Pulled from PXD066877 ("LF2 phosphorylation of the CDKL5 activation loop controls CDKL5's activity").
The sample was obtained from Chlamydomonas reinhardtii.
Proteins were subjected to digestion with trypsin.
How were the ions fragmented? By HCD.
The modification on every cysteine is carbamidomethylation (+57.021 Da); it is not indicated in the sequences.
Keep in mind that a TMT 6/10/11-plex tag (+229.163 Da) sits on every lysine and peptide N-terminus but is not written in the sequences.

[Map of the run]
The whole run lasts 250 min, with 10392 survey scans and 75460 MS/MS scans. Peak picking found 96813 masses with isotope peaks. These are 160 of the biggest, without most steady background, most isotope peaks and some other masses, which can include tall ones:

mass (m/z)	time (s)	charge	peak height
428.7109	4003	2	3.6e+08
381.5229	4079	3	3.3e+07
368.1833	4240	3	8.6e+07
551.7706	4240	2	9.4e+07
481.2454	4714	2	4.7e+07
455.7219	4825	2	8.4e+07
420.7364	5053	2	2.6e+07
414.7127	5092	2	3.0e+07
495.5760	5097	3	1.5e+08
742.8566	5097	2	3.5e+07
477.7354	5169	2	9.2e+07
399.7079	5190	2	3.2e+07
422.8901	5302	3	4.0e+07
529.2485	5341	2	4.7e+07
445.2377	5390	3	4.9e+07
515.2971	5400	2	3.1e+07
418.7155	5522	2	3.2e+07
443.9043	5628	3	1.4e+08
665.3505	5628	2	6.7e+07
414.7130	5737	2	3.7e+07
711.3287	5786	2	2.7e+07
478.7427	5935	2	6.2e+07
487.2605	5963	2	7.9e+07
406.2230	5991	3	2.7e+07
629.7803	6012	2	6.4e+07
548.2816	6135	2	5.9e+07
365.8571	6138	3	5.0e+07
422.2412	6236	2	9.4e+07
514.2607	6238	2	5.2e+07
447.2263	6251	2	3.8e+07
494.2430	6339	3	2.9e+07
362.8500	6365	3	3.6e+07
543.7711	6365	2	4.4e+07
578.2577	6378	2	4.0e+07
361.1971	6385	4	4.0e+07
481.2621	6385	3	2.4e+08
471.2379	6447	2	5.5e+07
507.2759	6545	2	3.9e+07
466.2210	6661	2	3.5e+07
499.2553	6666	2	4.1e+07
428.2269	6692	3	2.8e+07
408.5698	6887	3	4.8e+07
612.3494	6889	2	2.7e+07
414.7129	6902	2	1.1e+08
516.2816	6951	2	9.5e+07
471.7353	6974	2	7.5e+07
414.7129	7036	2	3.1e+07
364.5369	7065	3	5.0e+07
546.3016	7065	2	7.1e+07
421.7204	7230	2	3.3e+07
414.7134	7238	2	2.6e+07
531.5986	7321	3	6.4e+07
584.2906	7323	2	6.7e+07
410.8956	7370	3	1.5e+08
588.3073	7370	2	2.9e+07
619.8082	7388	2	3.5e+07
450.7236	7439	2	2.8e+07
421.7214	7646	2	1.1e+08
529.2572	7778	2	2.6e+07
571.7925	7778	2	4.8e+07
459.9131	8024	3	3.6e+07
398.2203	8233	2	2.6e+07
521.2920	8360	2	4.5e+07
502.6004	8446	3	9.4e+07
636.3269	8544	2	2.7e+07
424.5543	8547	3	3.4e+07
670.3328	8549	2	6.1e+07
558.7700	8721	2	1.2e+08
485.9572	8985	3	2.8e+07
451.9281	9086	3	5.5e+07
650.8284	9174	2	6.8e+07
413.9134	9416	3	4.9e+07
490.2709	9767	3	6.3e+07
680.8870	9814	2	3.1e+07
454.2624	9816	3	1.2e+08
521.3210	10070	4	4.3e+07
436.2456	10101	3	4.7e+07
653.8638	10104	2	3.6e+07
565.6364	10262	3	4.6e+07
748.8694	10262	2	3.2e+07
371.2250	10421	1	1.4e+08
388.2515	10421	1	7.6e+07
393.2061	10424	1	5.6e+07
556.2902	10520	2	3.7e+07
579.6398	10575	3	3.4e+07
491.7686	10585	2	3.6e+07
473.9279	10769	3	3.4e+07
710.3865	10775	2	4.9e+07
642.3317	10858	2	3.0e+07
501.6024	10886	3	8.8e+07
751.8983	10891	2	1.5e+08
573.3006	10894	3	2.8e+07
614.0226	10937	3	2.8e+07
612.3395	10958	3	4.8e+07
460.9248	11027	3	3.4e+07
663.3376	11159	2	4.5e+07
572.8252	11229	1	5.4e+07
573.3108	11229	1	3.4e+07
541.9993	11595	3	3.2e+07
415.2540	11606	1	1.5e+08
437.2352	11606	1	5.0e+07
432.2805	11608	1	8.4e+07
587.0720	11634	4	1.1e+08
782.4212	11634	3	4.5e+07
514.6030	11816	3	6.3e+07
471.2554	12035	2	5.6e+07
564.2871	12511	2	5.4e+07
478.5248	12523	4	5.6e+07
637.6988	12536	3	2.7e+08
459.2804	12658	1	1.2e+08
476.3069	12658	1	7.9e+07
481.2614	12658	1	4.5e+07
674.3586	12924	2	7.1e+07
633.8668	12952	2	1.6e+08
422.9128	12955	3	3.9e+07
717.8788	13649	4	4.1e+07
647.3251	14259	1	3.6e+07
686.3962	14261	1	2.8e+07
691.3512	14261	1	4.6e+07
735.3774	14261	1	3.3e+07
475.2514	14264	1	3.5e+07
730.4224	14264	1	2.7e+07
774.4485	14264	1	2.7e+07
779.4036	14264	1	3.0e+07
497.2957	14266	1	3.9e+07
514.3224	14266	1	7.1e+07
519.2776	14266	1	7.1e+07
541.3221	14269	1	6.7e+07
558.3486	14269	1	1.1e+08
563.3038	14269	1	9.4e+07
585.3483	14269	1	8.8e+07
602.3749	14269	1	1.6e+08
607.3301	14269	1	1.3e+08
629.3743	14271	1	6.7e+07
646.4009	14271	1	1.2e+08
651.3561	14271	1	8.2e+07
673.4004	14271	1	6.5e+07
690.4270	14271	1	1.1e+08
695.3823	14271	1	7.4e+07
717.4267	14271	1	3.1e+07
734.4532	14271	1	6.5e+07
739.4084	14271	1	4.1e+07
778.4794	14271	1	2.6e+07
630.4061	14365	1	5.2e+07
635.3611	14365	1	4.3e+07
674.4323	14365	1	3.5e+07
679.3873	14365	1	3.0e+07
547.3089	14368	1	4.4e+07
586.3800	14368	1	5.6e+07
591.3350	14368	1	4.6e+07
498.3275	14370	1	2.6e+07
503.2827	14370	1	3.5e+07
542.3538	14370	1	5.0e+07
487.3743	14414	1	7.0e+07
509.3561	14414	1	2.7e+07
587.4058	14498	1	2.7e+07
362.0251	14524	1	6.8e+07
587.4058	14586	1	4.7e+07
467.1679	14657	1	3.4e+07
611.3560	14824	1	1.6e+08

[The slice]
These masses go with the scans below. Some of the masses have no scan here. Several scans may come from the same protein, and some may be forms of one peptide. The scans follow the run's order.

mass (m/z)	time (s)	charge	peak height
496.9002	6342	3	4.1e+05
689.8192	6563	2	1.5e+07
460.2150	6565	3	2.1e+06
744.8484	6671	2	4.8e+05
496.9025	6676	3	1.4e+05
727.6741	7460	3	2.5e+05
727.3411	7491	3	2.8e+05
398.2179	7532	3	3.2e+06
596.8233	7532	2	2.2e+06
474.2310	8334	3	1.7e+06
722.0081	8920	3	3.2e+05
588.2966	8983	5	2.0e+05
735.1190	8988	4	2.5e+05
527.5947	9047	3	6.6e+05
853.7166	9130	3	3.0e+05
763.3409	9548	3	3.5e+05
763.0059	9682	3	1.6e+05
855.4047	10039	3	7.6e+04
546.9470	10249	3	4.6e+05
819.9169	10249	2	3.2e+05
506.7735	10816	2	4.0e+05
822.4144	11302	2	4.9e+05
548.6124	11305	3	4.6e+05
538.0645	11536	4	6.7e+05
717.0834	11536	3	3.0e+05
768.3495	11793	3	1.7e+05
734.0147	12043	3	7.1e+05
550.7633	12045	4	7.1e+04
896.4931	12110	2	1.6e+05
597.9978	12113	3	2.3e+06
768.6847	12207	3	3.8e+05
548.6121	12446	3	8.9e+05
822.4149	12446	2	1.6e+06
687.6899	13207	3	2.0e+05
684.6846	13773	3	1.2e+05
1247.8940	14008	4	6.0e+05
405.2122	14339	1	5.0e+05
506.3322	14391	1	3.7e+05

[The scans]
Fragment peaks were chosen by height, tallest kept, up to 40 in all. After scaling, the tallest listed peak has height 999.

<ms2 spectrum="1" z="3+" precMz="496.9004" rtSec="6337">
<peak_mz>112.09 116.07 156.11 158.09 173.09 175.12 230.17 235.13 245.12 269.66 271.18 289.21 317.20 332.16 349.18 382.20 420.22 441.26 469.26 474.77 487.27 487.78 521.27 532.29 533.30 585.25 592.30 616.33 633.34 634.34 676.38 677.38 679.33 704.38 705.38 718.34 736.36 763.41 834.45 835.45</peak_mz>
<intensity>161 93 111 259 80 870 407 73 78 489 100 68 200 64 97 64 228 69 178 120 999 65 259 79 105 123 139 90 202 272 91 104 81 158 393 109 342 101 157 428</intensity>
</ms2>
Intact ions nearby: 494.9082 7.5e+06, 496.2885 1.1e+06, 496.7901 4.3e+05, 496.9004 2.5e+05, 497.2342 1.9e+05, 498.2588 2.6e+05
Fragment matches: y1 (175.12) | y3 (349.18) | y4 (420.22) | y5 (521.27) | y6 (592.30) | y7 (679.33) | y8 (736.36) | b1 (317.20) | b3 (585.25) | y1-NH3 (158.09) | y2-NH3 (245.12) | y3-NH3 (332.16) | y8-H2O (718.34) | b3-H3PO4 (487.27) | a1 (289.21) | AT internal (173.09) | imm R-NH3 (112.09) | intact tag (230.17)
Peptide candidates:
1) SST(ph)PAGSATASSR (prob. 60%)
2) SS(ph)TPAGSATASSR (prob. 40%)
Same sequence; the site is what is uncertain.

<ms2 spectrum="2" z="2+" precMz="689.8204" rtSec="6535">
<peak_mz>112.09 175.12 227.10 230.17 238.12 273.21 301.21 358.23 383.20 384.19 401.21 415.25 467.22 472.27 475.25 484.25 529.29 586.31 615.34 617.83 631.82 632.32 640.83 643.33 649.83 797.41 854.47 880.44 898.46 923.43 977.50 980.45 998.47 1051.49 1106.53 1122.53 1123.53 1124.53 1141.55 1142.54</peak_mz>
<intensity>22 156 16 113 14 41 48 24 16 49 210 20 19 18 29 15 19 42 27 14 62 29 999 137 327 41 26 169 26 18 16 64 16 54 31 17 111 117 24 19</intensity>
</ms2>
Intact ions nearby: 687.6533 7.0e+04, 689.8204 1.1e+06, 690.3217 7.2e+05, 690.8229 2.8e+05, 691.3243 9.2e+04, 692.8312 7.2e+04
Fragment matches: y1 (175.12) | y3 (401.21) | b1 (301.21) | b2 (358.23) | b3 (415.25) | b4 (472.27) | b5 (529.29) | b6 (586.31) | b7 (643.33) | b9 (797.41) | y3-H2O (383.20) | y3-NH3 (384.19) | y4-H3PO4 (484.25) | y11-H3PO4 (923.43) | y12-H3PO4 (980.45) | b10-H3PO4 (880.44) | b11-H3PO4 (977.50) | a1 (273.21) | a7 (615.34) | precursor-H3PO4 2+ (640.83) | PE internal (227.10) | imm R-NH3 (112.09) | intact tag (230.17)
Peptide candidates:
1) AGGGGGGPGT(ph)PER (prob. 99%)

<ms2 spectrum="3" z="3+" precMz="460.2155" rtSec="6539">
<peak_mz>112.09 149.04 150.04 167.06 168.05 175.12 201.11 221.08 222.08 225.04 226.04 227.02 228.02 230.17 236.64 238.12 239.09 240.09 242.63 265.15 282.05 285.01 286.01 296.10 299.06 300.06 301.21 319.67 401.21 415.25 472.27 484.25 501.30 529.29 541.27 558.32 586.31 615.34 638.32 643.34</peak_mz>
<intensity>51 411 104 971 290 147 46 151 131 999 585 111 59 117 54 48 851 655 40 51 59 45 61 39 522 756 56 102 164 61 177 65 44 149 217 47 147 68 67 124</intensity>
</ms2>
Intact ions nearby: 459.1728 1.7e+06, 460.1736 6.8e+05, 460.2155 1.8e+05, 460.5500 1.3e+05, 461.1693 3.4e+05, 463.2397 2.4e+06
The same neutral mass as scan 2, in a different charge state and at about the same time. The peaks in common include scan 2's b1, b3, b4, b5, b6, b7, y1 and y3.
Fragment matches: y1 (175.12) | y3 (401.21) | y3 2+ (201.11) | b1 (301.21) | b3 (415.25) | b4 (472.27) | b5 (529.29) | b6 (586.31) | b7 (643.34) | y4-H3PO4 (484.25) | y4-H3PO4 2+ (242.63) | y5-H3PO4 (541.27) | y6-H3PO4 (638.32) | y6-H3PO4 2+ (319.67) | a5 (501.30) | a6 (558.32) | a7 (615.34) | imm R-NH3 (112.09) | intact tag (230.17)
Peptide candidates:
1) AGGGGGGPGT(ph)PER (prob. 99%)

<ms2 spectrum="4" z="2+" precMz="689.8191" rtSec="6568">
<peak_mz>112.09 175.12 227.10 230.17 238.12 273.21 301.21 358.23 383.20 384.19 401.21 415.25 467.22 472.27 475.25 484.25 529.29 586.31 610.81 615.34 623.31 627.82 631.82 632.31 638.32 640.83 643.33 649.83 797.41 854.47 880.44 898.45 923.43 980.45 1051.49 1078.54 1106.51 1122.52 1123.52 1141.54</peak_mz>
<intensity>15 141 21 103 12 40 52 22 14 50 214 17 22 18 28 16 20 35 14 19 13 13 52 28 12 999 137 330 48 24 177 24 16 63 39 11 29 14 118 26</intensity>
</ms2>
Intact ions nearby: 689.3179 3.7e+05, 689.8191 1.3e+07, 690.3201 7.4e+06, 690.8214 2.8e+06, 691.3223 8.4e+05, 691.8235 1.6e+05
Same neutral mass as scan 3, in a different charge state and at about the same time. The peaks in common include that scan's b1, b3, b4, b5, b6, b7, y1 and y3.
Fragment matches: y1 (175.12) | y3 (401.21) | b1 (301.21) | b2 (358.23) | b3 (415.25) | b4 (472.27) | b5 (529.29) | b6 (586.31) | b7 (643.33) | b9 (797.41) | y3-H2O (383.20) | y3-NH3 (384.19) | y4-H3PO4 (484.25) | y6-H3PO4 (638.32) | y11-H3PO4 (923.43) | y12-H3PO4 (980.45) | b10-H3PO4 (880.44) | a1 (273.21) | a7 (615.34) | precursor-H3PO4 2+ (640.83) | PE internal (227.10) | imm R-NH3 (112.09) | intact tag (230.17)
Peptide candidates:
1) AGGGGGGPGT(ph)PER (prob. 99%)

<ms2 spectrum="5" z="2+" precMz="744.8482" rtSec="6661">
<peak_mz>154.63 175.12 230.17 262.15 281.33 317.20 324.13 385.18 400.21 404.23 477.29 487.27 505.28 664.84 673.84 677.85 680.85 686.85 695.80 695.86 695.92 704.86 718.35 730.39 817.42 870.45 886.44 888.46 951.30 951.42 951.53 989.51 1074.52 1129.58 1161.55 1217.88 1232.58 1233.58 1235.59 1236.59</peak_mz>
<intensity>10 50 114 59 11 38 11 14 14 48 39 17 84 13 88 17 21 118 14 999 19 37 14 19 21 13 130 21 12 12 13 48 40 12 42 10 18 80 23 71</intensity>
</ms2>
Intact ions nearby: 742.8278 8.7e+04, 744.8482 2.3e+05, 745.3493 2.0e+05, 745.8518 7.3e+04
Fragment matches: y1 (175.12) | y2 (262.15) | b1 (317.20) | b2 (404.23) | b3 (505.28) | b6 (730.39) | b7 (817.42) | b8 (888.46) | b9 (989.51) | y8-H3PO4 (718.35) | y10-H3PO4 (886.44) | y12-H3PO4 (1074.52) | b3-H2O (487.27) | b8-H2O (870.45) | a3 (477.29) | precursor-H3PO4 2+ (695.86) | intact tag (230.17)
Peptide candidates:
1) SSTPAGSATAS(ph)SR (prob. 95%)

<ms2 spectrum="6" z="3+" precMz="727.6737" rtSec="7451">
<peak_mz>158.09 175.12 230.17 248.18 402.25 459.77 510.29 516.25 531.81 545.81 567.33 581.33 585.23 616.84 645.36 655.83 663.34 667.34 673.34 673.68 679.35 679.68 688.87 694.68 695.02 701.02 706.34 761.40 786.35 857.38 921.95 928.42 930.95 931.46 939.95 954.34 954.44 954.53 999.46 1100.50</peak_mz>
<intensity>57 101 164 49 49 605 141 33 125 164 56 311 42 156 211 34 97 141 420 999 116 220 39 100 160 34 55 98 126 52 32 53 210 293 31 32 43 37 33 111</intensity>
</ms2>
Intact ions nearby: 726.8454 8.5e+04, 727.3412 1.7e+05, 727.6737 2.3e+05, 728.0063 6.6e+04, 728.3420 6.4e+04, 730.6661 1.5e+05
Fragment matches: y1 (175.12) | b3 2+ (402.25) | b4 2+ (459.77) | b5 2+ (510.29) | b6 2+ (545.81) | b7 2+ (581.33) | b8 2+ (616.84) | b9 2+ (645.36) | b10 2+ (688.87) | y1-NH3 (158.09) | precursor-H3PO4 3+ (694.68) | intact tag (230.17) | precursor-H3PO4 3+ iso1 (695.02)
Peptide candidates:
1) SKEDTAAAGSGSGS(ph)GM(ox)GR at M+1 (prob. 45%)
2) SKEDTAAAGSGS(ph)GSGM(ox)GR at M+1 (prob. 45%)
3) SKEDTAAAGS(ph)GSGSGM(ox)GR at M+1 (prob. 5%)
Same sequence; the site is what is uncertain.

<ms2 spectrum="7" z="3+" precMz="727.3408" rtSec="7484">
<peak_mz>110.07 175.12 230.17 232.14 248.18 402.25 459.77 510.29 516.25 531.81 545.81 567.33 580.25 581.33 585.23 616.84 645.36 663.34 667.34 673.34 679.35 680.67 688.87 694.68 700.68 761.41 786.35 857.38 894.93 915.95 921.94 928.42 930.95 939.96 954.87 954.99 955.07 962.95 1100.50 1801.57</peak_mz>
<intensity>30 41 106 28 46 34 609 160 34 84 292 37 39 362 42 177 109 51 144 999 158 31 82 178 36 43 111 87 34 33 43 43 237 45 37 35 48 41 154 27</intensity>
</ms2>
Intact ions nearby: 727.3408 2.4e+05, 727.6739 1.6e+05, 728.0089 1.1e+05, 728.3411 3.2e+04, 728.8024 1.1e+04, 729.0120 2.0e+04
Fragment matches: y1 (175.12) | y2 (232.14) | y6 (580.25) | b3 2+ (402.25) | b4 2+ (459.77) | b5 2+ (510.29) | b6 2+ (545.81) | b7 2+ (581.33) | b8 2+ (616.84) | b9 2+ (645.36) | b10 2+ (688.87) | y6-CH4SO (516.25) | precursor-H3PO4 3+ (694.68) | intact tag (230.17)
Peptide candidates:
1) SKEDTAAAGSGS(ph)GSGM(ox)GR (prob. 85%)
2) SKEDTAAAGS(ph)GSGSGM(ox)GR (prob. 5%)
Same sequence; the site is what is uncertain.

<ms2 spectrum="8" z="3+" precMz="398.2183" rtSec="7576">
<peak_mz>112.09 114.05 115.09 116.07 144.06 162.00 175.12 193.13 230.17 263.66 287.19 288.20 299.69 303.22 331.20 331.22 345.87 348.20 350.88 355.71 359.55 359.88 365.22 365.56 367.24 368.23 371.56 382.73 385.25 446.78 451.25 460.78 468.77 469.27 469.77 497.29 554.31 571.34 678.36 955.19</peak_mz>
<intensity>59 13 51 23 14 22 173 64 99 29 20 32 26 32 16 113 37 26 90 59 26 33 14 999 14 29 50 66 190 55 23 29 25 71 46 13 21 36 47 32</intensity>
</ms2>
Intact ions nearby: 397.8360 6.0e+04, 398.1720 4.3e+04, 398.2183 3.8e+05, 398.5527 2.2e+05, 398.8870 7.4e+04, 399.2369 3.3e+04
Fragment matches: y1 (175.12) | y2 (288.20) | y3 (385.25) | y3 2+ (193.13) | y5 2+ (299.69) | b1 (331.22) | y3-H2O (367.24) | y3-NH3 (368.23) | y7-H3PO4 2+ (382.73) | b3-H3PO4 (497.29) | b4-H3PO4 (554.31) | b5-H3PO4 2+ (355.71) | b7-H3PO4 2+ (460.78) | a1 (303.22) | precursor-H3PO4 3+ (365.56) | imm R-NH3 (112.09) | intact tag (230.17)
Peptide candidates:
1) TPS(ph)GRPLR (prob. 90%)

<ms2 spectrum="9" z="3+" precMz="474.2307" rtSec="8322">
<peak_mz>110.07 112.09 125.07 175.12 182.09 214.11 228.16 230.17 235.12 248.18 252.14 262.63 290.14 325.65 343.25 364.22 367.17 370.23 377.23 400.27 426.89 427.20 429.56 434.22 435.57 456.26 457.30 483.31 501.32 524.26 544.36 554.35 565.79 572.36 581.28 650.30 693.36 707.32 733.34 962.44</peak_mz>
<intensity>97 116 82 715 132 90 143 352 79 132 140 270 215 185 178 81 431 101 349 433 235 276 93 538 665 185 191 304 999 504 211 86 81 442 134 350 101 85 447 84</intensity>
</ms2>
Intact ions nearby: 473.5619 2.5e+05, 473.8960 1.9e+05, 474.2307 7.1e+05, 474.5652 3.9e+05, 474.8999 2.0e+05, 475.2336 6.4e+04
Fragment matches: y1 (175.12) | y2 (290.14) | y3 (427.20) | y3 2+ (214.11) | y4 (524.26) | y4 2+ (262.63) | y5 (581.28) | b1 (343.25) | b2 (400.27) | b3 (501.32) | b4 (572.36) | y6-H3PO4 (650.30) | y6-H3PO4 2+ (325.65) | b3-H2O (483.31) | b4-H2O (554.35) | a4 (544.36) | PH internal (235.12) | imm H (110.07) | imm R-NH3 (112.09) | intact tag (230.17)
Peptide candidates:
1) LGTATS(ph)GPHDR (prob. 99%)

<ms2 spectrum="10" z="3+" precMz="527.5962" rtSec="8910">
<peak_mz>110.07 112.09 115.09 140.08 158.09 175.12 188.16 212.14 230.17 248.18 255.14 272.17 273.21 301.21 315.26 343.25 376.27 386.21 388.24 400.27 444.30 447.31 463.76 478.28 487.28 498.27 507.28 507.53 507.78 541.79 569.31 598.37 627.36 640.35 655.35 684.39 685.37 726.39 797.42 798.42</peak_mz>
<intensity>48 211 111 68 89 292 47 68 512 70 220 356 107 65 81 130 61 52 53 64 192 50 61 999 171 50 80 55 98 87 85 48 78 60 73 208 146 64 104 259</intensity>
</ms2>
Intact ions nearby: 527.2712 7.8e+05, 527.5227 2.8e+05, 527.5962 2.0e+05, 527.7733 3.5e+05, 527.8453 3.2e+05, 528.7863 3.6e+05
Fragment matches: y1 (175.12) | y2 (272.17) | b1 (301.21) | y1-NH3 (158.09) | y2-NH3 (255.14) | b7-H3PO4 (797.42) | a1 (273.21) | imm R-NH3 (112.09) | intact tag (230.17)
Peptide candidates:
1) AIGDAAS(ph)GM(ox)PIPR (prob. 45%)
2) LTAAT(ph)EQPSTPR (prob. 10%)
The fragments do not clearly separate these candidates.

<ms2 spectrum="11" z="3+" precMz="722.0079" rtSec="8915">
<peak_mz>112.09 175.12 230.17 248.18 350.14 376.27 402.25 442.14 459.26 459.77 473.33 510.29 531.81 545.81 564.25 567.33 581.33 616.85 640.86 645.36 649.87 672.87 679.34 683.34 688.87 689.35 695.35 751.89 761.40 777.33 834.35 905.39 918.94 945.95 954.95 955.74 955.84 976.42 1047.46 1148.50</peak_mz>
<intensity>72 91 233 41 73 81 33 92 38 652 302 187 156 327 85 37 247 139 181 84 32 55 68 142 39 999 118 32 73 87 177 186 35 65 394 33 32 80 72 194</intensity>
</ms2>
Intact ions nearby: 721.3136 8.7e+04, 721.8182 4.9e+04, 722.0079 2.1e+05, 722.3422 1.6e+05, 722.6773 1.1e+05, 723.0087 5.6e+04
Relative to scan 7, the neutral mass is about 16.00 Da lighter. The peaks in common include scan 7's b4 2+, b5 2+, b6 2+, b7 2+, b8 2+, b9 2+, b10 2+ and y1. Shifted by that mass: that scan's y6 to 564.25.
Fragment matches: y1 (175.12) | y6 (564.25) | b3 2+ (402.25) | b4 2+ (459.77) | b5 2+ (510.29) | b6 2+ (545.81) | b7 2+ (581.33) | b8 2+ (616.85) | b9 2+ (645.36) | b10 2+ (688.87) | y9-H3PO4 (777.33) | y10-H3PO4 (834.35) | y11-H3PO4 (905.39) | y12-H3PO4 (976.42) | y13-H3PO4 (1047.46) | y14-H3PO4 (1148.50) | b12-H3PO4 2+ (751.89) | precursor-H3PO4 3+ (689.35) | imm R-NH3 (112.09) | intact tag (230.17)
Peptide candidates:
1) SKEDTAAAGSGS(ph)GSGMGR (prob. 90%)
2) SKEDTAAAGS(ph)GSGSGMGR (prob. 10%)
Same sequence; the site is what is uncertain.

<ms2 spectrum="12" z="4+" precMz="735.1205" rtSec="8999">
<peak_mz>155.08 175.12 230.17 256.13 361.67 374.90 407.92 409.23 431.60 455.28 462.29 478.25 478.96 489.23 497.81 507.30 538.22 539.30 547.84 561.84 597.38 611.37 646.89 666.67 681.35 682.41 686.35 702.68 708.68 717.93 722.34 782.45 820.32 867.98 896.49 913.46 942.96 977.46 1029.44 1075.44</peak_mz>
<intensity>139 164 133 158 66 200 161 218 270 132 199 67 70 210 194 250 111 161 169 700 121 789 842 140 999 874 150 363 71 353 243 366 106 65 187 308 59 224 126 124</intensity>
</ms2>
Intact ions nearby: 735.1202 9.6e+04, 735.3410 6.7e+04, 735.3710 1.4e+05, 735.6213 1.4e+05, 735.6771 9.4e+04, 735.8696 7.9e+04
Fragment matches: y1 (175.12) | y3 (409.23) | y6 (820.32) | y9 (1075.44) | y9 2+ (538.22) | b4 2+ (462.29) | b5 2+ (497.81) | b6 2+ (561.84) | b6 3+ (374.90) | b7 2+ (611.37) | b7 3+ (407.92) | b8 2+ (646.89) | b8 3+ (431.60) | b9 2+ (682.41) | b9 3+ (455.28) | b10 2+ (717.93) | b10 3+ (478.96) | b11 2+ (782.45) | b14 2+ (867.98) | b15 2+ (896.49) | y4-H3PO4 (478.25) | y6-H3PO4 (722.34) | y6-H3PO4 2+ (361.67) | y9-H3PO4 (977.46) | y9-H3PO4 2+ (489.23) | PG internal (155.08) | PGT internal (256.13) | intact tag (230.17)
Peptide candidates:
1) KAHQAQVAAAEGGGGAPGTPM(ox)S(ph)PHR (prob. 99%)

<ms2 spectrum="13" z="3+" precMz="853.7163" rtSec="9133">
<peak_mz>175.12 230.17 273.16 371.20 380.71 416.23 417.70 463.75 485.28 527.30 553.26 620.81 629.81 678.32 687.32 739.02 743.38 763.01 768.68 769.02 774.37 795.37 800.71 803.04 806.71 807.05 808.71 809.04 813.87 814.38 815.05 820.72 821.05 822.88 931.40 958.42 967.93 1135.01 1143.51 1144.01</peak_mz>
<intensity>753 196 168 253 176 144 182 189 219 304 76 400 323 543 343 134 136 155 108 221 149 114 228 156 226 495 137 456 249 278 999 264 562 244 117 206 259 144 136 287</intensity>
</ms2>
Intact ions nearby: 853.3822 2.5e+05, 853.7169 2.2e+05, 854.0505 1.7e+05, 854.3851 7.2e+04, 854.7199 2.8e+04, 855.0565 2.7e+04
Fragment matches: y1 (175.12) | y4 2+ (273.16) | y7 2+ (417.70) | y10 2+ (553.26) | b2 (416.23) | b5 2+ (380.71) | y4-H2O (527.30) | b5-NH3 (743.38) | b7-H3PO4 2+ (463.75) | b11-H3PO4 2+ (620.81) | b12-H3PO4 2+ (678.32) | b15-H3PO4 2+ (813.87) | b18-H3PO4 2+ (958.42) | b21-H3PO4 2+ (1143.51) | precursor-H3PO4 3+ (820.72) | DVR internal (371.20) | intact tag (230.17) | b15-H3PO4 2+ iso1 (814.38) | precursor-H3PO4 3+ iso1 (821.05) | b21-H3PO4 2+ iso1 (1144.01)
Peptide candidates:
1) GESTRPS(ph)AAGDDVGDSSDVRDR at M+1 (prob. 85%)

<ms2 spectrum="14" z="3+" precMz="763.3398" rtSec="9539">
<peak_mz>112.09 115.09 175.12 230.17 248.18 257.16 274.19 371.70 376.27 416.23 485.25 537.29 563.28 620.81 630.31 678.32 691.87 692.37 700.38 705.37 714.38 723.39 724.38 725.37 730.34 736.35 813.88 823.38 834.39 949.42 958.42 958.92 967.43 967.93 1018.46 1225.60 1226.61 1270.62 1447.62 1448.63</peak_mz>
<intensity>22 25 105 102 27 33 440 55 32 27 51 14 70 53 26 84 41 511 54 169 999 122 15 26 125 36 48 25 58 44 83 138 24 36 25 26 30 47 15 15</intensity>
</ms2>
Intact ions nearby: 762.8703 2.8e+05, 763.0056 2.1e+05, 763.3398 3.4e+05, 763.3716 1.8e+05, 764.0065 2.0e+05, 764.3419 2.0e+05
Fragment matches: y1 (175.12) | y2 (274.19) | y5 (563.28) | y8 (834.39) | y9 (949.42) | y15 (1447.62) | b2 (416.23) | y2-NH3 (257.16) | b3-H3PO4 (485.25) | b5-H3PO4 2+ (371.70) | b11-H3PO4 2+ (620.81) | b12-H3PO4 2+ (678.32) | b15-H3PO4 2+ (813.88) | b18-H3PO4 2+ (958.42) | precursor-H3PO4 3+ (730.34) | imm R-NH3 (112.09) | intact tag (230.17) | b18-H3PO4 2+ iso1 (958.92) | y15 iso1 (1448.63)
Peptide candidates:
1) GES(ph)TRPSAAGDDVGDSSDVR at M+1 (prob. 80%)
2) GEST(ph)RPSAAGDDVGDSSDVR at M+1 (prob. 10%)
Same sequence; the site is what is uncertain.

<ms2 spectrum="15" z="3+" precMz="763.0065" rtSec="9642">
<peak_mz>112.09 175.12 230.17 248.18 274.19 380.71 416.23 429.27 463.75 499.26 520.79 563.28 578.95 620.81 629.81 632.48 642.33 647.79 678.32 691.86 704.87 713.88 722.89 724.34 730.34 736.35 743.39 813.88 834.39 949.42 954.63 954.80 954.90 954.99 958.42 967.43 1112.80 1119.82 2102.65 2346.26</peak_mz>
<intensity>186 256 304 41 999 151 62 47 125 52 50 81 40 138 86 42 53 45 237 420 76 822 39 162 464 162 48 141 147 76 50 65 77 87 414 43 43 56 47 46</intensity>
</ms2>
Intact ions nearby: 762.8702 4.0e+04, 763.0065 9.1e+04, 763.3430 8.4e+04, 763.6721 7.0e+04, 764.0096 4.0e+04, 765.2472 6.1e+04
Fragment matches: y1 (175.12) | y2 (274.19) | y5 (563.28) | y8 (834.39) | y9 (949.42) | b2 (416.23) | b5 2+ (380.71) | b5-NH3 (743.39) | b7-H3PO4 2+ (463.75) | b8-H3PO4 2+ (499.26) | b11-H3PO4 2+ (620.81) | b12-H3PO4 2+ (678.32) | b15-H3PO4 2+ (813.88) | b18-H3PO4 2+ (958.42) | precursor-H3PO4 3+ (730.34) | imm R-NH3 (112.09) | intact tag (230.17)
Peptide candidates:
1) GESTRPS(ph)AAGDDVGDSSDVR (prob. 90%)

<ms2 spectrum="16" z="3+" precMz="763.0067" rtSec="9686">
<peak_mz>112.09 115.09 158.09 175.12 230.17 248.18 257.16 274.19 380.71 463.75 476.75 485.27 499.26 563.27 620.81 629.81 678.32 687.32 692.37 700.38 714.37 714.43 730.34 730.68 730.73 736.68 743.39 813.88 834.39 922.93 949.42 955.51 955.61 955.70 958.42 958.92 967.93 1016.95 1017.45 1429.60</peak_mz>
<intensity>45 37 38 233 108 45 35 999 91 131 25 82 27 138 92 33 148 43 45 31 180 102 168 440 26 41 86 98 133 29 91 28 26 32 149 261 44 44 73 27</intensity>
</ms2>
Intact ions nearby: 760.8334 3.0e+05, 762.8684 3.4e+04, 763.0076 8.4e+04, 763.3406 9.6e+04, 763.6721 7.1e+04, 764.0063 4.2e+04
The same precursor as scan 15. The peaks in common include scan 15's b5 2+, y1, y2, y5, y8 and y9.
Fragment matches: y1 (175.12) | y2 (274.19) | y5 (563.27) | y8 (834.39) | y9 (949.42) | b5 2+ (380.71) | y1-NH3 (158.09) | y2-NH3 (257.16) | y15-H3PO4 (1429.60) | b5-NH3 (743.39) | b7-H3PO4 2+ (463.75) | b8-H3PO4 2+ (499.26) | b11-H3PO4 2+ (620.81) | b12-H3PO4 2+ (678.32) | b15-H3PO4 2+ (813.88) | b18-H3PO4 2+ (958.42) | precursor-H3PO4 3+ (730.34) | imm R-NH3 (112.09) | intact tag (230.17) | b18-H3PO4 2+ iso1 (958.92)
Peptide candidates:
1) GESTRPS(ph)AAGDDVGDSSDVR (prob. 90%)

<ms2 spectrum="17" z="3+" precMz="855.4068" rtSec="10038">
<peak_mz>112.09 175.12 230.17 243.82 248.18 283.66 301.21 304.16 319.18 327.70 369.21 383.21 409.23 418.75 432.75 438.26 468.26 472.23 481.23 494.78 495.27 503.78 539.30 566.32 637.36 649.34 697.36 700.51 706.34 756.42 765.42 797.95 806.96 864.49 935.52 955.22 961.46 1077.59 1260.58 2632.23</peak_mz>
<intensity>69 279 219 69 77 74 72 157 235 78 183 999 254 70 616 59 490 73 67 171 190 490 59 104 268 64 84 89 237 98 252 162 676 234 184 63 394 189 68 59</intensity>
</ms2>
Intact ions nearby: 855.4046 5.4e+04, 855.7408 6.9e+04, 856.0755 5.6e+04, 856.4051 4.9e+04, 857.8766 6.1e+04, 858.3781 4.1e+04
Fragment matches: y1 (175.12) | y3 (409.23) | b1 (301.21) | b2 (438.26) | b3 (566.32) | b3 2+ (283.66) | b4 (637.36) | b4 2+ (319.18) | b5 (765.42) | b5 2+ (383.21) | b6 (864.49) | b6 2+ (432.75) | b7 (935.52) | b7 2+ (468.26) | b8 2+ (503.78) | b9 (1077.59) | b9 2+ (539.30) | y6-H3PO4 (706.34) | y9-H3PO4 (961.46) | y9-H3PO4 2+ (481.23) | y14-H3PO4 (1260.58) | b8-H2O 2+ (494.78) | b8-NH3 2+ (495.27) | imm R-NH3 (112.09) | intact tag (230.17)
Peptide candidates:
1) AHQAQVAAAEGGGGAPGTPMS(ph)PHR (prob. 98%)

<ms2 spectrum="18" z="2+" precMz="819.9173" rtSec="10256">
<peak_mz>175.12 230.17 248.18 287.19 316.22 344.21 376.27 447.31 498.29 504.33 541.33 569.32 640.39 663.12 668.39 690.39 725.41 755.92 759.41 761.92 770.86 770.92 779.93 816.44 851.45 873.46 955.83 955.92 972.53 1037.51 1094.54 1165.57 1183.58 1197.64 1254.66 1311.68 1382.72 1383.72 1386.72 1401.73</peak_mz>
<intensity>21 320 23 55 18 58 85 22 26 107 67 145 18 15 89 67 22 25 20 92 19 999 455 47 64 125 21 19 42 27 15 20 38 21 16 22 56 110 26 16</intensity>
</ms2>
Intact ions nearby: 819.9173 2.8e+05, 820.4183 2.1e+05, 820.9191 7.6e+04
Fragment matches: y1 (376.27) | y2 (447.31) | y3 (504.33) | y5 (690.39) | b1 (287.19) | b2 (344.21) | b4 (498.29) | b5 (569.32) | b6 (668.39) | b7 (725.41) | y6-H3PO4 (759.41) | y7-H3PO4 (816.44) | y8-H3PO4 (873.46) | y9-H3PO4 (972.53) | y12-H3PO4 (1197.64) | y13-H3PO4 (1254.66) | b9-H3PO4 (851.45) | b11-H3PO4 (1037.51) | b12-H3PO4 (1094.54) | b13-H3PO4 (1165.57) | a2 (316.22) | a5 (541.33) | a6 (640.39) | precursor-H3PO4 2+ (770.92) | intact tag (230.17)
Peptide candidates:
1) GGPGAVGGS(ph)GEGAK (prob. 99%)

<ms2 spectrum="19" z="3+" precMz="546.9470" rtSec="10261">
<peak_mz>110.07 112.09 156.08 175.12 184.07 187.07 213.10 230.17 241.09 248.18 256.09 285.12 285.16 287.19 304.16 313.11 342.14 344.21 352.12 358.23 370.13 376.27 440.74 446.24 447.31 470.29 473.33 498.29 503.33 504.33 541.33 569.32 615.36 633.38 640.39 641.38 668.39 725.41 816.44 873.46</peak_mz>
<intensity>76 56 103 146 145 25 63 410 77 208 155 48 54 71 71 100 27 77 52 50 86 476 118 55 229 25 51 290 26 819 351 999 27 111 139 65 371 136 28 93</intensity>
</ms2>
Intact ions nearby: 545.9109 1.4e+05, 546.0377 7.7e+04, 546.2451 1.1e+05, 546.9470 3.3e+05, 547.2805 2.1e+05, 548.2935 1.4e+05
Same neutral mass as scan 18, in a different charge state and at about the same time. Recurring here: that scan's b2, b4, b5, b6, b7, y1, y2 and y3.
Fragment matches: y1 (376.27) | y2 (447.31) | y3 (504.33) | y4 (633.38) | b1 (287.19) | b2 (344.21) | b4 (498.29) | b5 (569.32) | b6 (668.39) | b7 (725.41) | y4-H2O (615.36) | y7-H3PO4 (816.44) | y8-H3PO4 (873.46) | a4 (470.29) | a5 (541.33) | a6 (640.39) | GE internal (187.07) | intact tag (230.17)
Peptide candidates:
1) GGPGAVGGS(ph)GEGAK (prob. 99%)

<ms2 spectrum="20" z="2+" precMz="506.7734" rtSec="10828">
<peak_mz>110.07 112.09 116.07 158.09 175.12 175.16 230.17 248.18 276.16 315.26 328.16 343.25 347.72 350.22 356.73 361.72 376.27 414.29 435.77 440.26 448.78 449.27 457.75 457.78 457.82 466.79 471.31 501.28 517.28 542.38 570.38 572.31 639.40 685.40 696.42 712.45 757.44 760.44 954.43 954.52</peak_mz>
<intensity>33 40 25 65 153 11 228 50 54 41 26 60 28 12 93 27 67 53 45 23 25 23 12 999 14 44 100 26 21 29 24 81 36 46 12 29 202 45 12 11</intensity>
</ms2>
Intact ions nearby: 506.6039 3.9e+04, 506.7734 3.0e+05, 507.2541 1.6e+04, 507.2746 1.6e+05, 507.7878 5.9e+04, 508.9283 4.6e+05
Fragment matches: y1 (175.12) | y2 (276.16) | b1 (343.25) | b2 (414.29) | b3 (471.31) | b4 (570.38) | y1-NH3 (158.09) | y5-H3PO4 (501.28) | y6-H3PO4 (572.31) | b5-H3PO4 (639.40) | a1 (315.26) | a4 (542.38) | precursor-H3PO4 2+ (457.78) | imm R-NH3 (112.09) | intact tag (230.17)
Peptide candidates:
1) LAGVS(ph)TR (prob. 75%)

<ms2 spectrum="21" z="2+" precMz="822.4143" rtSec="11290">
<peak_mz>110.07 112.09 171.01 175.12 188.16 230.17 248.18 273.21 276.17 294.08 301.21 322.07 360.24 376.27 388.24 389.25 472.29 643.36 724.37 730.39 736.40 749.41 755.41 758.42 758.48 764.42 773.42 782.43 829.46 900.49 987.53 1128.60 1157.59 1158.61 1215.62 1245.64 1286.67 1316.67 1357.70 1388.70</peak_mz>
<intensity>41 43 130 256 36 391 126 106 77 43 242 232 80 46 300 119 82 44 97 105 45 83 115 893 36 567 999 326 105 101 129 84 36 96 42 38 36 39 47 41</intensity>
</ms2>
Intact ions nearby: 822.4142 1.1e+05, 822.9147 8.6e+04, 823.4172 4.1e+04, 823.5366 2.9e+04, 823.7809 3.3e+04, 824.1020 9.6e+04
Fragment matches: y1 (175.12) | y2 (276.17) | y3 (389.25) | b1 (301.21) | b2 (388.24) | b5 (643.36) | b6 (730.39) | b7 (829.46) | b8 (900.49) | b9 (987.53) | y4-H3PO4 (472.29) | y12-H3PO4 (1158.61) | y13-H3PO4 (1245.64) | b11-H3PO4 (1157.59) | a1 (273.21) | a2 (360.24) | precursor-H3PO4 2+ (773.42) | imm R-NH3 (112.09) | intact tag (230.17)
Peptide candidates:
1) ASPSASVASST(ph)LTR (prob. 90%)
2) ASPSASVASS(ph)TLTR (prob. 5%)
Same sequence; the site is what is uncertain.

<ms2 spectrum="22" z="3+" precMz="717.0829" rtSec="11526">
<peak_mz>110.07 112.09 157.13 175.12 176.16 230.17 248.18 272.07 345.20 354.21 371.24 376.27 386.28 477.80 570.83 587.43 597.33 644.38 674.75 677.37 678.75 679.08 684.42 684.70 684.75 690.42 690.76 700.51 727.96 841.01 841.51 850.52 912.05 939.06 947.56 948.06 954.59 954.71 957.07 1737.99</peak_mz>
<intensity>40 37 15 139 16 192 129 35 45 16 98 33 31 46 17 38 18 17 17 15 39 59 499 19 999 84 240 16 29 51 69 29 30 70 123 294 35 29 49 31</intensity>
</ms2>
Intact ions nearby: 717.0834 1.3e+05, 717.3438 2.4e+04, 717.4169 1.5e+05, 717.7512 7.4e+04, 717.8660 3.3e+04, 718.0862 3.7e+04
Fragment matches: y1 (175.12) | y3 (371.24) | y5 (597.33) | y6 (954.59) | y6 2+ (477.80) | y8 2+ (570.83) | b1 (587.43) | b2 (700.51) | b3 2+ (386.28) | y3-NH3 (354.21) | b8-H3PO4 2+ (727.96) | b10-H3PO4 2+ (841.01) | precursor-H3PO4 3+ (684.42) | imm R-NH3 (112.09) | intact tag (230.17) | precursor-H3PO4 3+ iso1 (684.75) | b10-H3PO4 2+ iso1 (841.51)
Peptide candidates:
1) KLAAS(ph)GEKPEPVR (prob. 99%)

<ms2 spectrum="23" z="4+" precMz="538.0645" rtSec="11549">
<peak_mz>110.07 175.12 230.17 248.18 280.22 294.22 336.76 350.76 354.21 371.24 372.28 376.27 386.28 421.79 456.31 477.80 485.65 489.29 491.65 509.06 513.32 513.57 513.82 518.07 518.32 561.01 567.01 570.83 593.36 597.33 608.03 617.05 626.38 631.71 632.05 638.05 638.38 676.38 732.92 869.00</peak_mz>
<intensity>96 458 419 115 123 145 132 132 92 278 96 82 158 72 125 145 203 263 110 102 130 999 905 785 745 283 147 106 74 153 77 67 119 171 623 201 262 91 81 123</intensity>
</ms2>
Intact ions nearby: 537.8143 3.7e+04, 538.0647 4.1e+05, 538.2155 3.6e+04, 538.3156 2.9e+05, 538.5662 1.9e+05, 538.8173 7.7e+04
The same neutral mass as scan 22, in a different charge state and at about the same time. Recurring here: scan 22's b3 2+, y1, y3, y5, y6 2+ and y8 2+.
Fragment matches: y1 (175.12) | y3 (371.24) | y5 (597.33) | y6 2+ (477.80) | y8 2+ (570.83) | b1 2+ (294.22) | b2 2+ (350.76) | b3 2+ (386.28) | b4 2+ (421.79) | y3-NH3 (354.21) | y11-H3PO4 2+ (676.38) | y12-H3PO4 2+ (732.92) | b5-H3PO4 2+ (456.31) | precursor-H3PO4 4+ (513.57) | intact tag (230.17) | precursor-H3PO4 4+ iso1 (513.82)
Peptide candidates:
1) KLAAS(ph)GEKPEPVR (prob. 99%)

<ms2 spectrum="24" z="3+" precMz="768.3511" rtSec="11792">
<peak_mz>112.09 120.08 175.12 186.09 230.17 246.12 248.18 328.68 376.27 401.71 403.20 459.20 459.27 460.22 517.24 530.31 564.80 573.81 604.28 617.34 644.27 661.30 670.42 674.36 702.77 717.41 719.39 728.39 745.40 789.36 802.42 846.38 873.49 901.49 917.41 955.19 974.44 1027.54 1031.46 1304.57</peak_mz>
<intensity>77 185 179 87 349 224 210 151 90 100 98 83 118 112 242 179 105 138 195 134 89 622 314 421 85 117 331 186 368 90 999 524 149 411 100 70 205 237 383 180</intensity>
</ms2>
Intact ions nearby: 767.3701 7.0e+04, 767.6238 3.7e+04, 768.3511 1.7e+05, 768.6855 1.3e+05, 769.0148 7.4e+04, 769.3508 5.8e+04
Fragment matches: y1 (175.12) | y5 (403.20) | y6 (460.22) | y7 (517.24) | y8 (604.28) | y9 (661.30) | y10 (789.36) | y11 (846.38) | y12 (917.41) | y13 (974.44) | y14 (1031.46) | b3 (459.27) | b4 (530.31) | b5 (617.34) | b6 (674.36) | b7 (745.40) | b8 (802.42) | b9 (901.49) | y9-NH3 (644.27) | y17-H3PO4 (1304.57) | b11-H3PO4 (1027.54) | a7 (717.41) | a9 (873.49) | GQ internal (186.09) | imm R-NH3 (112.09) | imm F (120.08) | intact tag (230.17)
Peptide candidates:
1) TAGASGAGVGS(ph)FGGAGQGSGGGGGGR (prob. 99%)

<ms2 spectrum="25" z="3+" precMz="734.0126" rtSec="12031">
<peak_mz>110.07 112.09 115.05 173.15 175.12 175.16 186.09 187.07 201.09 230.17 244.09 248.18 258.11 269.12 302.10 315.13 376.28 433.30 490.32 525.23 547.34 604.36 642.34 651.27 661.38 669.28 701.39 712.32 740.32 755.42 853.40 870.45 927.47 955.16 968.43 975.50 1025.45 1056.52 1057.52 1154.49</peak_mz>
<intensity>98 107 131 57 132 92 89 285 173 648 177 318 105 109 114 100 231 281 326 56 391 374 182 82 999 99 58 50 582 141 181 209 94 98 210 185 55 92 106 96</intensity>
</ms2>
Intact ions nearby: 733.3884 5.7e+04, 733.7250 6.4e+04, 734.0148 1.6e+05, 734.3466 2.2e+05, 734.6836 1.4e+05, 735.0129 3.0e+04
Fragment matches: y1 (376.28) | y2 (433.30) | y3 (490.32) | y4 (547.34) | y5 (604.36) | y6 (661.38) | y10 (975.50) | b3 (525.23) | b5 (669.28) | b6 (740.32) | b7 (853.40) | b8 (968.43) | b9 (1025.45) | b10 (1154.49) | b5-H2O (651.27) | b6-H3PO4 (642.34) | b7-H3PO4 (755.42) | b8-H3PO4 (870.45) | b9-H3PO4 (927.47) | b10-H3PO4 (1056.52) | a6 (712.32) | GG internal (115.05) | AGG internal (186.09) | GE internal (187.07) | EA internal (201.09) | GGE internal (244.09) | GEA internal (258.11) | DGE internal (302.10) | GEAG internal (315.13) | intact tag (230.17) | b10-H3PO4 iso1 (1057.52)
Peptide candidates:
1) S(ph)AGSGALDGEAGGEAGGGGGK (prob. 90%)
2) SAGS(ph)GALDGEAGGEAGGGGGK (prob. 10%)
Same sequence; the site is what is uncertain.

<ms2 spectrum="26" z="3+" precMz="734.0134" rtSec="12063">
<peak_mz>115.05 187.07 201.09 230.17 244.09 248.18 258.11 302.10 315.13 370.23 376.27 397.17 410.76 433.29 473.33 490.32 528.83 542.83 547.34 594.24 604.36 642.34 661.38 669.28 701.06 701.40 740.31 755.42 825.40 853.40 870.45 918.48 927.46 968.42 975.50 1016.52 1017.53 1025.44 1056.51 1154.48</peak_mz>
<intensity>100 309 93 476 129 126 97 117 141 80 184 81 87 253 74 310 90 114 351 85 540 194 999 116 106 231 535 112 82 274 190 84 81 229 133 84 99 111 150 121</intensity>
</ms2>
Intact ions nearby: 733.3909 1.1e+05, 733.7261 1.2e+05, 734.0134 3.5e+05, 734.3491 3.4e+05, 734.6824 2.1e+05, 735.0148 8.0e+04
Same precursor as scan 25. The peaks in common include scan 25's b10, y1, y2, y3, y4, y5, y6 and y10.
Fragment matches: y1 (376.27) | y2 (433.29) | y3 (490.32) | y4 (547.34) | y5 (604.36) | y6 (661.38) | y9 (918.48) | y10 (975.50) | b1 (397.17) | b5 (669.28) | b6 (740.31) | b7 (853.40) | b8 (968.42) | b9 (1025.44) | b10 (1154.48) | b2-H3PO4 (370.23) | b4-H2O (594.24) | b6-H3PO4 (642.34) | b7-H3PO4 (755.42) | b8-H3PO4 (870.45) | b9-H3PO4 (927.46) | b10-H3PO4 (1056.51) | a7 (825.40) | GG internal (115.05) | GE internal (187.07) | EA internal (201.09) | GGE internal (244.09) | GEA internal (258.11) | DGE internal (302.10) | GEAG internal (315.13) | intact tag (230.17)
Peptide candidates:
1) S(ph)AGSGALDGEAGGEAGGGGGK (prob. 95%)

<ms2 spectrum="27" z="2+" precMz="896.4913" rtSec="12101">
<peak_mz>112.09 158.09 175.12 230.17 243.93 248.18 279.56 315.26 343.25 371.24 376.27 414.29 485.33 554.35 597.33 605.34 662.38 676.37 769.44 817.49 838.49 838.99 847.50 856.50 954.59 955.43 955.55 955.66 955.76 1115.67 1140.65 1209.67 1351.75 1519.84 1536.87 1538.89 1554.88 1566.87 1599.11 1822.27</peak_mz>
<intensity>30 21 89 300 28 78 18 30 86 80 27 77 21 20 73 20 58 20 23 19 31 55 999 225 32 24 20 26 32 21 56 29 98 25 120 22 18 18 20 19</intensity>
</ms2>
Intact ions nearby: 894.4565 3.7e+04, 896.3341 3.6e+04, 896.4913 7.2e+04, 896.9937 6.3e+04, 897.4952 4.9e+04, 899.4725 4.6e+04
Against scan 22, the neutral mass is about 357.26 Da lighter. The peaks in common include that scan's y1, y3, y5 and y6. Moved by the same mass: that scan's b2 to 343.25 (b1 here).
Fragment matches: y1 (175.12) | y3 (371.24) | y5 (597.33) | y6 (954.59) | y8 (1140.65) | b1 (343.25) | b2 (414.29) | b3 (485.33) | y1-NH3 (158.09) | y9-H3PO4 (1209.67) | y9-H3PO4 2+ (605.34) | y11-H3PO4 (1351.75) | y11-H3PO4 2+ (676.37) | b4-H3PO4 (554.35) | b9-H3PO4 2+ (662.38) | a1 (315.26) | precursor-H3PO4 2+ (847.50) | imm R-NH3 (112.09) | intact tag (230.17)
Peptide candidates:
1) LAAS(ph)GEKPEPVR (prob. 99%)

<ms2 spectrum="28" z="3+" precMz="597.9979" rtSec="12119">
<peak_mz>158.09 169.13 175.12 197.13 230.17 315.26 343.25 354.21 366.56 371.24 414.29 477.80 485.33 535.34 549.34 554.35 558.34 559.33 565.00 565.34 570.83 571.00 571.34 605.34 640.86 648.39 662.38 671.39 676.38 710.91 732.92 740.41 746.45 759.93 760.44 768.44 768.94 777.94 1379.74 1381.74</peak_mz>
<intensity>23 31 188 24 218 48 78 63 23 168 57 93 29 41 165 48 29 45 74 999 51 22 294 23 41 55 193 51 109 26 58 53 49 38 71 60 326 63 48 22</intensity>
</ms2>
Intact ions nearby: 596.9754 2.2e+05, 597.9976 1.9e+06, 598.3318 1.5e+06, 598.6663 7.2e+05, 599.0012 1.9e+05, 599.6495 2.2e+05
Same neutral mass as scan 27, at another charge and at about the same time. The peaks in common include scan 27's b1, b2, b3, y1 and y3.
Fragment matches: y1 (175.12) | y3 (371.24) | y6 2+ (477.80) | y8 2+ (570.83) | b1 (343.25) | b2 (414.29) | b3 (485.33) | y1-NH3 (158.09) | y3-NH3 (354.21) | y9-H3PO4 2+ (605.34) | y10-H3PO4 2+ (640.86) | y11-H3PO4 2+ (676.38) | b4-H3PO4 (554.35) | b6-H3PO4 (740.41) | b7-H3PO4 2+ (549.34) | b9-H3PO4 2+ (662.38) | b10-H3PO4 2+ (710.91) | b11-H3PO4 2+ (760.44) | a1 (315.26) | precursor-H3PO4 3+ (565.34) | PV-CO internal (169.13) | PV internal (197.13) | intact tag (230.17)
Peptide candidates:
1) LAAS(ph)GEKPEPVR (prob. 99%)

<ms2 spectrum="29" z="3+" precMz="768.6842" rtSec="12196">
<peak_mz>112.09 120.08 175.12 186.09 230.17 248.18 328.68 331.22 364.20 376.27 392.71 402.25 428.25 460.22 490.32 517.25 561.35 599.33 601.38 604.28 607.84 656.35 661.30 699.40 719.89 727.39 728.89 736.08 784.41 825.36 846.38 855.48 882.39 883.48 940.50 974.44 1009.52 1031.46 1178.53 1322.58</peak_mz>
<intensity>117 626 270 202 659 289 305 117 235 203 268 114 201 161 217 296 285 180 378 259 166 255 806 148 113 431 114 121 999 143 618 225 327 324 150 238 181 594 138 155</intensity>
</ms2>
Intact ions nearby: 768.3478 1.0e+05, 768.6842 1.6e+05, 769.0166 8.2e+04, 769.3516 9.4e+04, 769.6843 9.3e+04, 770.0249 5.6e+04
Fragment matches: y1 (175.12) | y6 (460.22) | y7 (517.25) | y8 (604.28) | y9 (661.30) | y11 (846.38) | y13 (974.44) | y14 (1031.46) | y15 (1178.53) | y17 (1322.58) | b1 (331.22) | b2 (402.25) | b7 (825.36) | b8 (882.39) | b5-H3PO4 (599.33) | b6-H3PO4 (656.35) | b7-H3PO4 (727.39) | b8-H3PO4 (784.41) | b9-H3PO4 (883.48) | b10-H3PO4 (940.50) | GQ internal (186.09) | imm R-NH3 (112.09) | imm F (120.08) | intact tag (230.17)
Peptide candidates:
1) TAGAS(ph)GAGVGSFGGAGQGSGGGGGGR at M+1 (prob. 99%)

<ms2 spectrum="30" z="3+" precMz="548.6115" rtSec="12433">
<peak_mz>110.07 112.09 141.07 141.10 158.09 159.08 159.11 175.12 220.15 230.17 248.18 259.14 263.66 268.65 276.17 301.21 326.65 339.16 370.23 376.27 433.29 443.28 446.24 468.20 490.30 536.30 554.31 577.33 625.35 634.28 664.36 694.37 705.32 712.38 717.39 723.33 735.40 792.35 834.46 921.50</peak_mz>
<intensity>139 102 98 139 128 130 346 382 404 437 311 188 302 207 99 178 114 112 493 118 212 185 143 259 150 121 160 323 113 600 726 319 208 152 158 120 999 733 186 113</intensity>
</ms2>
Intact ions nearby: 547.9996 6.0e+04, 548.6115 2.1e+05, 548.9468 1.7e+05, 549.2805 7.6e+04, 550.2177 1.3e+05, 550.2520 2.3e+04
Same neutral mass as scan 21, at another charge, but 19 min later. A modification may sit on another residue here, which would move the fragments between the two sites. Recurring here: scan 21's b1, y1 and y2.
Fragment matches: y1 (175.12) | y2 (276.17) | y4 (490.30) | y5 (577.33) | y6 (664.36) | y7 (735.40) | y8 (834.46) | y9 (921.50) | b1 (301.21) | b2 (468.20) | b5 (723.33) | y1-NH3 (158.09) | y2-NH3 (259.14) | y7-H2O (717.39) | b2-H3PO4 (370.23) | b4-H3PO4 (554.31) | b4-H2O (634.28) | b5-H3PO4 (625.35) | b5-H2O (705.32) | b6-H3PO4 (712.38) | b6-H2O (792.35) | SA-H2O internal (141.07) | SA internal (159.08) | imm R-NH3 (112.09) | intact tag (230.17)
Peptide candidates:
1) AS(ph)PSASVASSTLTR (prob. 99%)

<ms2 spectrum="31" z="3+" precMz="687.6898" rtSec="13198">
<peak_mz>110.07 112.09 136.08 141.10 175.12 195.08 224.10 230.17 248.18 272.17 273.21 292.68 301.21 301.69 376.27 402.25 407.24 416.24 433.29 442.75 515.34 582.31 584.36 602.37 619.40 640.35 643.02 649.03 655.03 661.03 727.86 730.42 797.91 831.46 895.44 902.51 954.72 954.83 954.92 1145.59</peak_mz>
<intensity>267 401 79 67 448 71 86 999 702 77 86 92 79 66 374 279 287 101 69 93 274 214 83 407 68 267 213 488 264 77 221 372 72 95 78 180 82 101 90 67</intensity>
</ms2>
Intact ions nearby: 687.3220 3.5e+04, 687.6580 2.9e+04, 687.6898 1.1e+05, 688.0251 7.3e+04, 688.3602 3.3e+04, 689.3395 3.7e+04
Fragment matches: y1 (175.12) | b1 (301.21) | b2 (402.25) | b3 (515.34) | b4 (602.37) | b5 (730.42) | b6 (831.46) | b7 (902.51) | b4-H2O (584.36) | a1 (273.21) | precursor-H3PO4 3+ (655.03) | imm R-NH3 (112.09) | intact tag (230.17)
Peptide candidates:
1) ATLSQTATSLTS(ph)TTGRR (prob. 25%)
2) ATLSQTATSLTSTT(ph)GRR (prob. 20%)
3) ATLSQTATS(ph)LTSTTGRR (prob. 20%)
4) ATLSQTATSLTST(ph)TGRR (prob. 15%)
Same sequence; the site is what is uncertain.

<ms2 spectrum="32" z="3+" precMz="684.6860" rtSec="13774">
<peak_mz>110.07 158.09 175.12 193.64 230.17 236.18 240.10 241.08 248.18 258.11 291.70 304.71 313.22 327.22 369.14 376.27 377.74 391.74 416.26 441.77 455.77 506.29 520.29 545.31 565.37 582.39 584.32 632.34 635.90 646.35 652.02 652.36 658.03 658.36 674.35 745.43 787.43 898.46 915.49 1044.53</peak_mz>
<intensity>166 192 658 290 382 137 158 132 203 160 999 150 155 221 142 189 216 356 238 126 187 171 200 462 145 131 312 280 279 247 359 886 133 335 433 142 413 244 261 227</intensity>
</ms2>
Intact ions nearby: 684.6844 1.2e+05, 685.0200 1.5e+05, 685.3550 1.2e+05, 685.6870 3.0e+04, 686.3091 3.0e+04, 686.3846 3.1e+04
Fragment matches: y1 (175.12) | y3 (416.26) | y4 (545.31) | y5 (674.35) | y6 (787.43) | y7 (915.49) | y8 (1044.53) | b1 2+ (193.64) | y1-NH3 (158.09) | y7-NH3 (898.46) | b3-H3PO4 (582.39) | b3-H3PO4 2+ (291.70) | b4-H3PO4 2+ (327.22) | b5-H3PO4 2+ (391.74) | b6-H3PO4 2+ (455.77) | b7-H3PO4 2+ (520.29) | b8-H3PO4 2+ (584.32) | precursor-H3PO4 3+ (652.02) | EQ-H2O internal (240.10) | EQ internal (258.11) | intact tag (230.17)
Peptide candidates:
1) RLT(ph)AEQEQLEEQLR (prob. 99%)

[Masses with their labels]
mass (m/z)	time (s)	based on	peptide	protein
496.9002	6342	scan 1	SST(ph)PAGSATASSR (site uncertain)	FAP172
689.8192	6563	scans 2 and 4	AGGGGGGPGT(ph)PER	Uncharacterized protein (A0A2K3CYM6)
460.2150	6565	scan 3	AGGGGGGPGT(ph)PER	Uncharacterized protein (A0A2K3CYM6)
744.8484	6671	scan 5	SSTPAGSATAS(ph)SR	FAP172
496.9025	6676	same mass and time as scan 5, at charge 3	SSTPAGSATAS(ph)SR	FAP172
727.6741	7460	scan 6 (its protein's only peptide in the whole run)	SKEDTAAAGSGSGS(ph)GM(ox)GR at M+1 (site uncertain)	Protein kinase domain-containing protein (A0A2K3CWE4) (rests on one peptide)
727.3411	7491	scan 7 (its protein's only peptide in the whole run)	SKEDTAAAGSGS(ph)GSGM(ox)GR (site uncertain)	Protein kinase domain-containing protein (A0A2K3CWE4) (rests on one peptide)
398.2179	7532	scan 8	TPS(ph)GRPLR	EF-hand domain-containing protein (A0A2K3E8C8)
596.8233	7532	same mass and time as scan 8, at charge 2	TPS(ph)GRPLR	EF-hand domain-containing protein (A0A2K3E8C8)
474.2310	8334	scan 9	LGTATS(ph)GPHDR	EF-hand domain-containing protein (A0A2K3E8C8)
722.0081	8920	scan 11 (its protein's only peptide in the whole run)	SKEDTAAAGSGS(ph)GSGMGR (site uncertain)	Protein kinase domain-containing protein (A0A2K3CWE4) (rests on one peptide)
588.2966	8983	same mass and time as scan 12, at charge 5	KAHQAQVAAAEGGGGAPGTPM(ox)S(ph)PHR	Uncharacterized protein (A0A2K3CYM6)
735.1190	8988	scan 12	KAHQAQVAAAEGGGGAPGTPM(ox)S(ph)PHR	Uncharacterized protein (A0A2K3CYM6)
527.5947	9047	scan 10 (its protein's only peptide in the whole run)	AIGDAAS(ph)GM(ox)PIPR (only a guess)	Pherophorin domain-containing protein (A0A2K3CRF5), if the peptide is right (rests on one peptide)
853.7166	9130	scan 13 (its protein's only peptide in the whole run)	GESTRPS(ph)AAGDDVGDSSDVRDR at M+1	Uncharacterized protein (A0A2K3D6N7) (rests on one peptide)
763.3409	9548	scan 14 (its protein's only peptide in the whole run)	GES(ph)TRPSAAGDDVGDSSDVR at M+1 (site uncertain)	Uncharacterized protein (A0A2K3D6N7) (rests on one peptide)
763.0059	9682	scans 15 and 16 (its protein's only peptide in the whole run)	GESTRPS(ph)AAGDDVGDSSDVR	Uncharacterized protein (A0A2K3D6N7) (rests on one peptide)
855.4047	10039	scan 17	AHQAQVAAAEGGGGAPGTPMS(ph)PHR	Uncharacterized protein (A0A2K3CYM6)
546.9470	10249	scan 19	GGPGAVGGS(ph)GEGAK	Calponin-homology (CH) domain-containing protein (A0A2K3D8Z6)
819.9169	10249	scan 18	GGPGAVGGS(ph)GEGAK	Calponin-homology (CH) domain-containing protein (A0A2K3D8Z6)
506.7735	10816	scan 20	LAGVS(ph)TR (uncertain)	Uncharacterized protein (A0A2K3CYM6), if the peptide is right
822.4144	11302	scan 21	ASPSASVASST(ph)LTR (site uncertain)	FAP172
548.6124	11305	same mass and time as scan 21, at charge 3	ASPSASVASST(ph)LTR (site uncertain)	FAP172
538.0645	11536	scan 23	KLAAS(ph)GEKPEPVR	Uncharacterized protein (A8J493)
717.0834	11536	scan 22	KLAAS(ph)GEKPEPVR	Uncharacterized protein (A8J493)
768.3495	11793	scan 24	TAGASGAGVGS(ph)FGGAGQGSGGGGGGR	EF-hand domain-containing protein (A0A2K3E8C8)
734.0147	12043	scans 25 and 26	S(ph)AGSGALDGEAGGEAGGGGGK	Uncharacterized protein (A0A2K3CYM6)
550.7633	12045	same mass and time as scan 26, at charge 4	S(ph)AGSGALDGEAGGEAGGGGGK	Uncharacterized protein (A0A2K3CYM6)
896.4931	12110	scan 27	LAAS(ph)GEKPEPVR	Uncharacterized protein (A8J493)
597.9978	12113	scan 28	LAAS(ph)GEKPEPVR	Uncharacterized protein (A8J493)
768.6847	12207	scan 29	TAGAS(ph)GAGVGSFGGAGQGSGGGGGGR at M+1	EF-hand domain-containing protein (A0A2K3E8C8)
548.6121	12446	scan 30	AS(ph)PSASVASSTLTR	FAP172
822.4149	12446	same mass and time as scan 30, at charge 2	AS(ph)PSASVASSTLTR	FAP172
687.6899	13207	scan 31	ATLSQTATSLTS(ph)TTGRR (only a guess)	Calponin-homology (CH) domain-containing protein (A0A2K3D8Z6), if the peptide is right
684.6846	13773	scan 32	RLT(ph)AEQEQLEEQLR	Uncharacterized protein (A0A2K3CYM6)
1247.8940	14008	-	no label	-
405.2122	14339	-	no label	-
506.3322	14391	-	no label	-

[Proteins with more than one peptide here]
- Scans 1, 5, 21 and 30: 2 peptides of Flagellar-associated protein 172 (FAP172, A0A0A1GYE8). These scans cover residues 729-755 of its 904 residues.
- Scans 2, 3, 4, 12, 17, 25, 26 and 32: 5 peptides of Uncharacterized protein (CHLRE_14g630200v5, A0A2K3CYM6). These scans cover residues 156-189, 225-238 and 442-466 of its 649 residues. Scan 20 may belong here too.
- Scans 8, 9, 24 and 29: 3 peptides of EF-hand domain-containing protein (CHLRE_01g055428v5, A0A2K3E8C8). These scans cover residues 156-163, 302-327 and 391-401 of its 405 residues.
- Scans 13, 14, 15 and 16: 2 peptides of Uncharacterized protein (CHLRE_12g544100v5, A0A2K3D6N7). These scans cover residues 473-494 of its 503 residues.
- Scans 22, 23, 27 and 28: 2 peptides of Uncharacterized protein (CHLRE_08g360900v5, A8J493). These scans cover residues 65-77 of its 145 residues.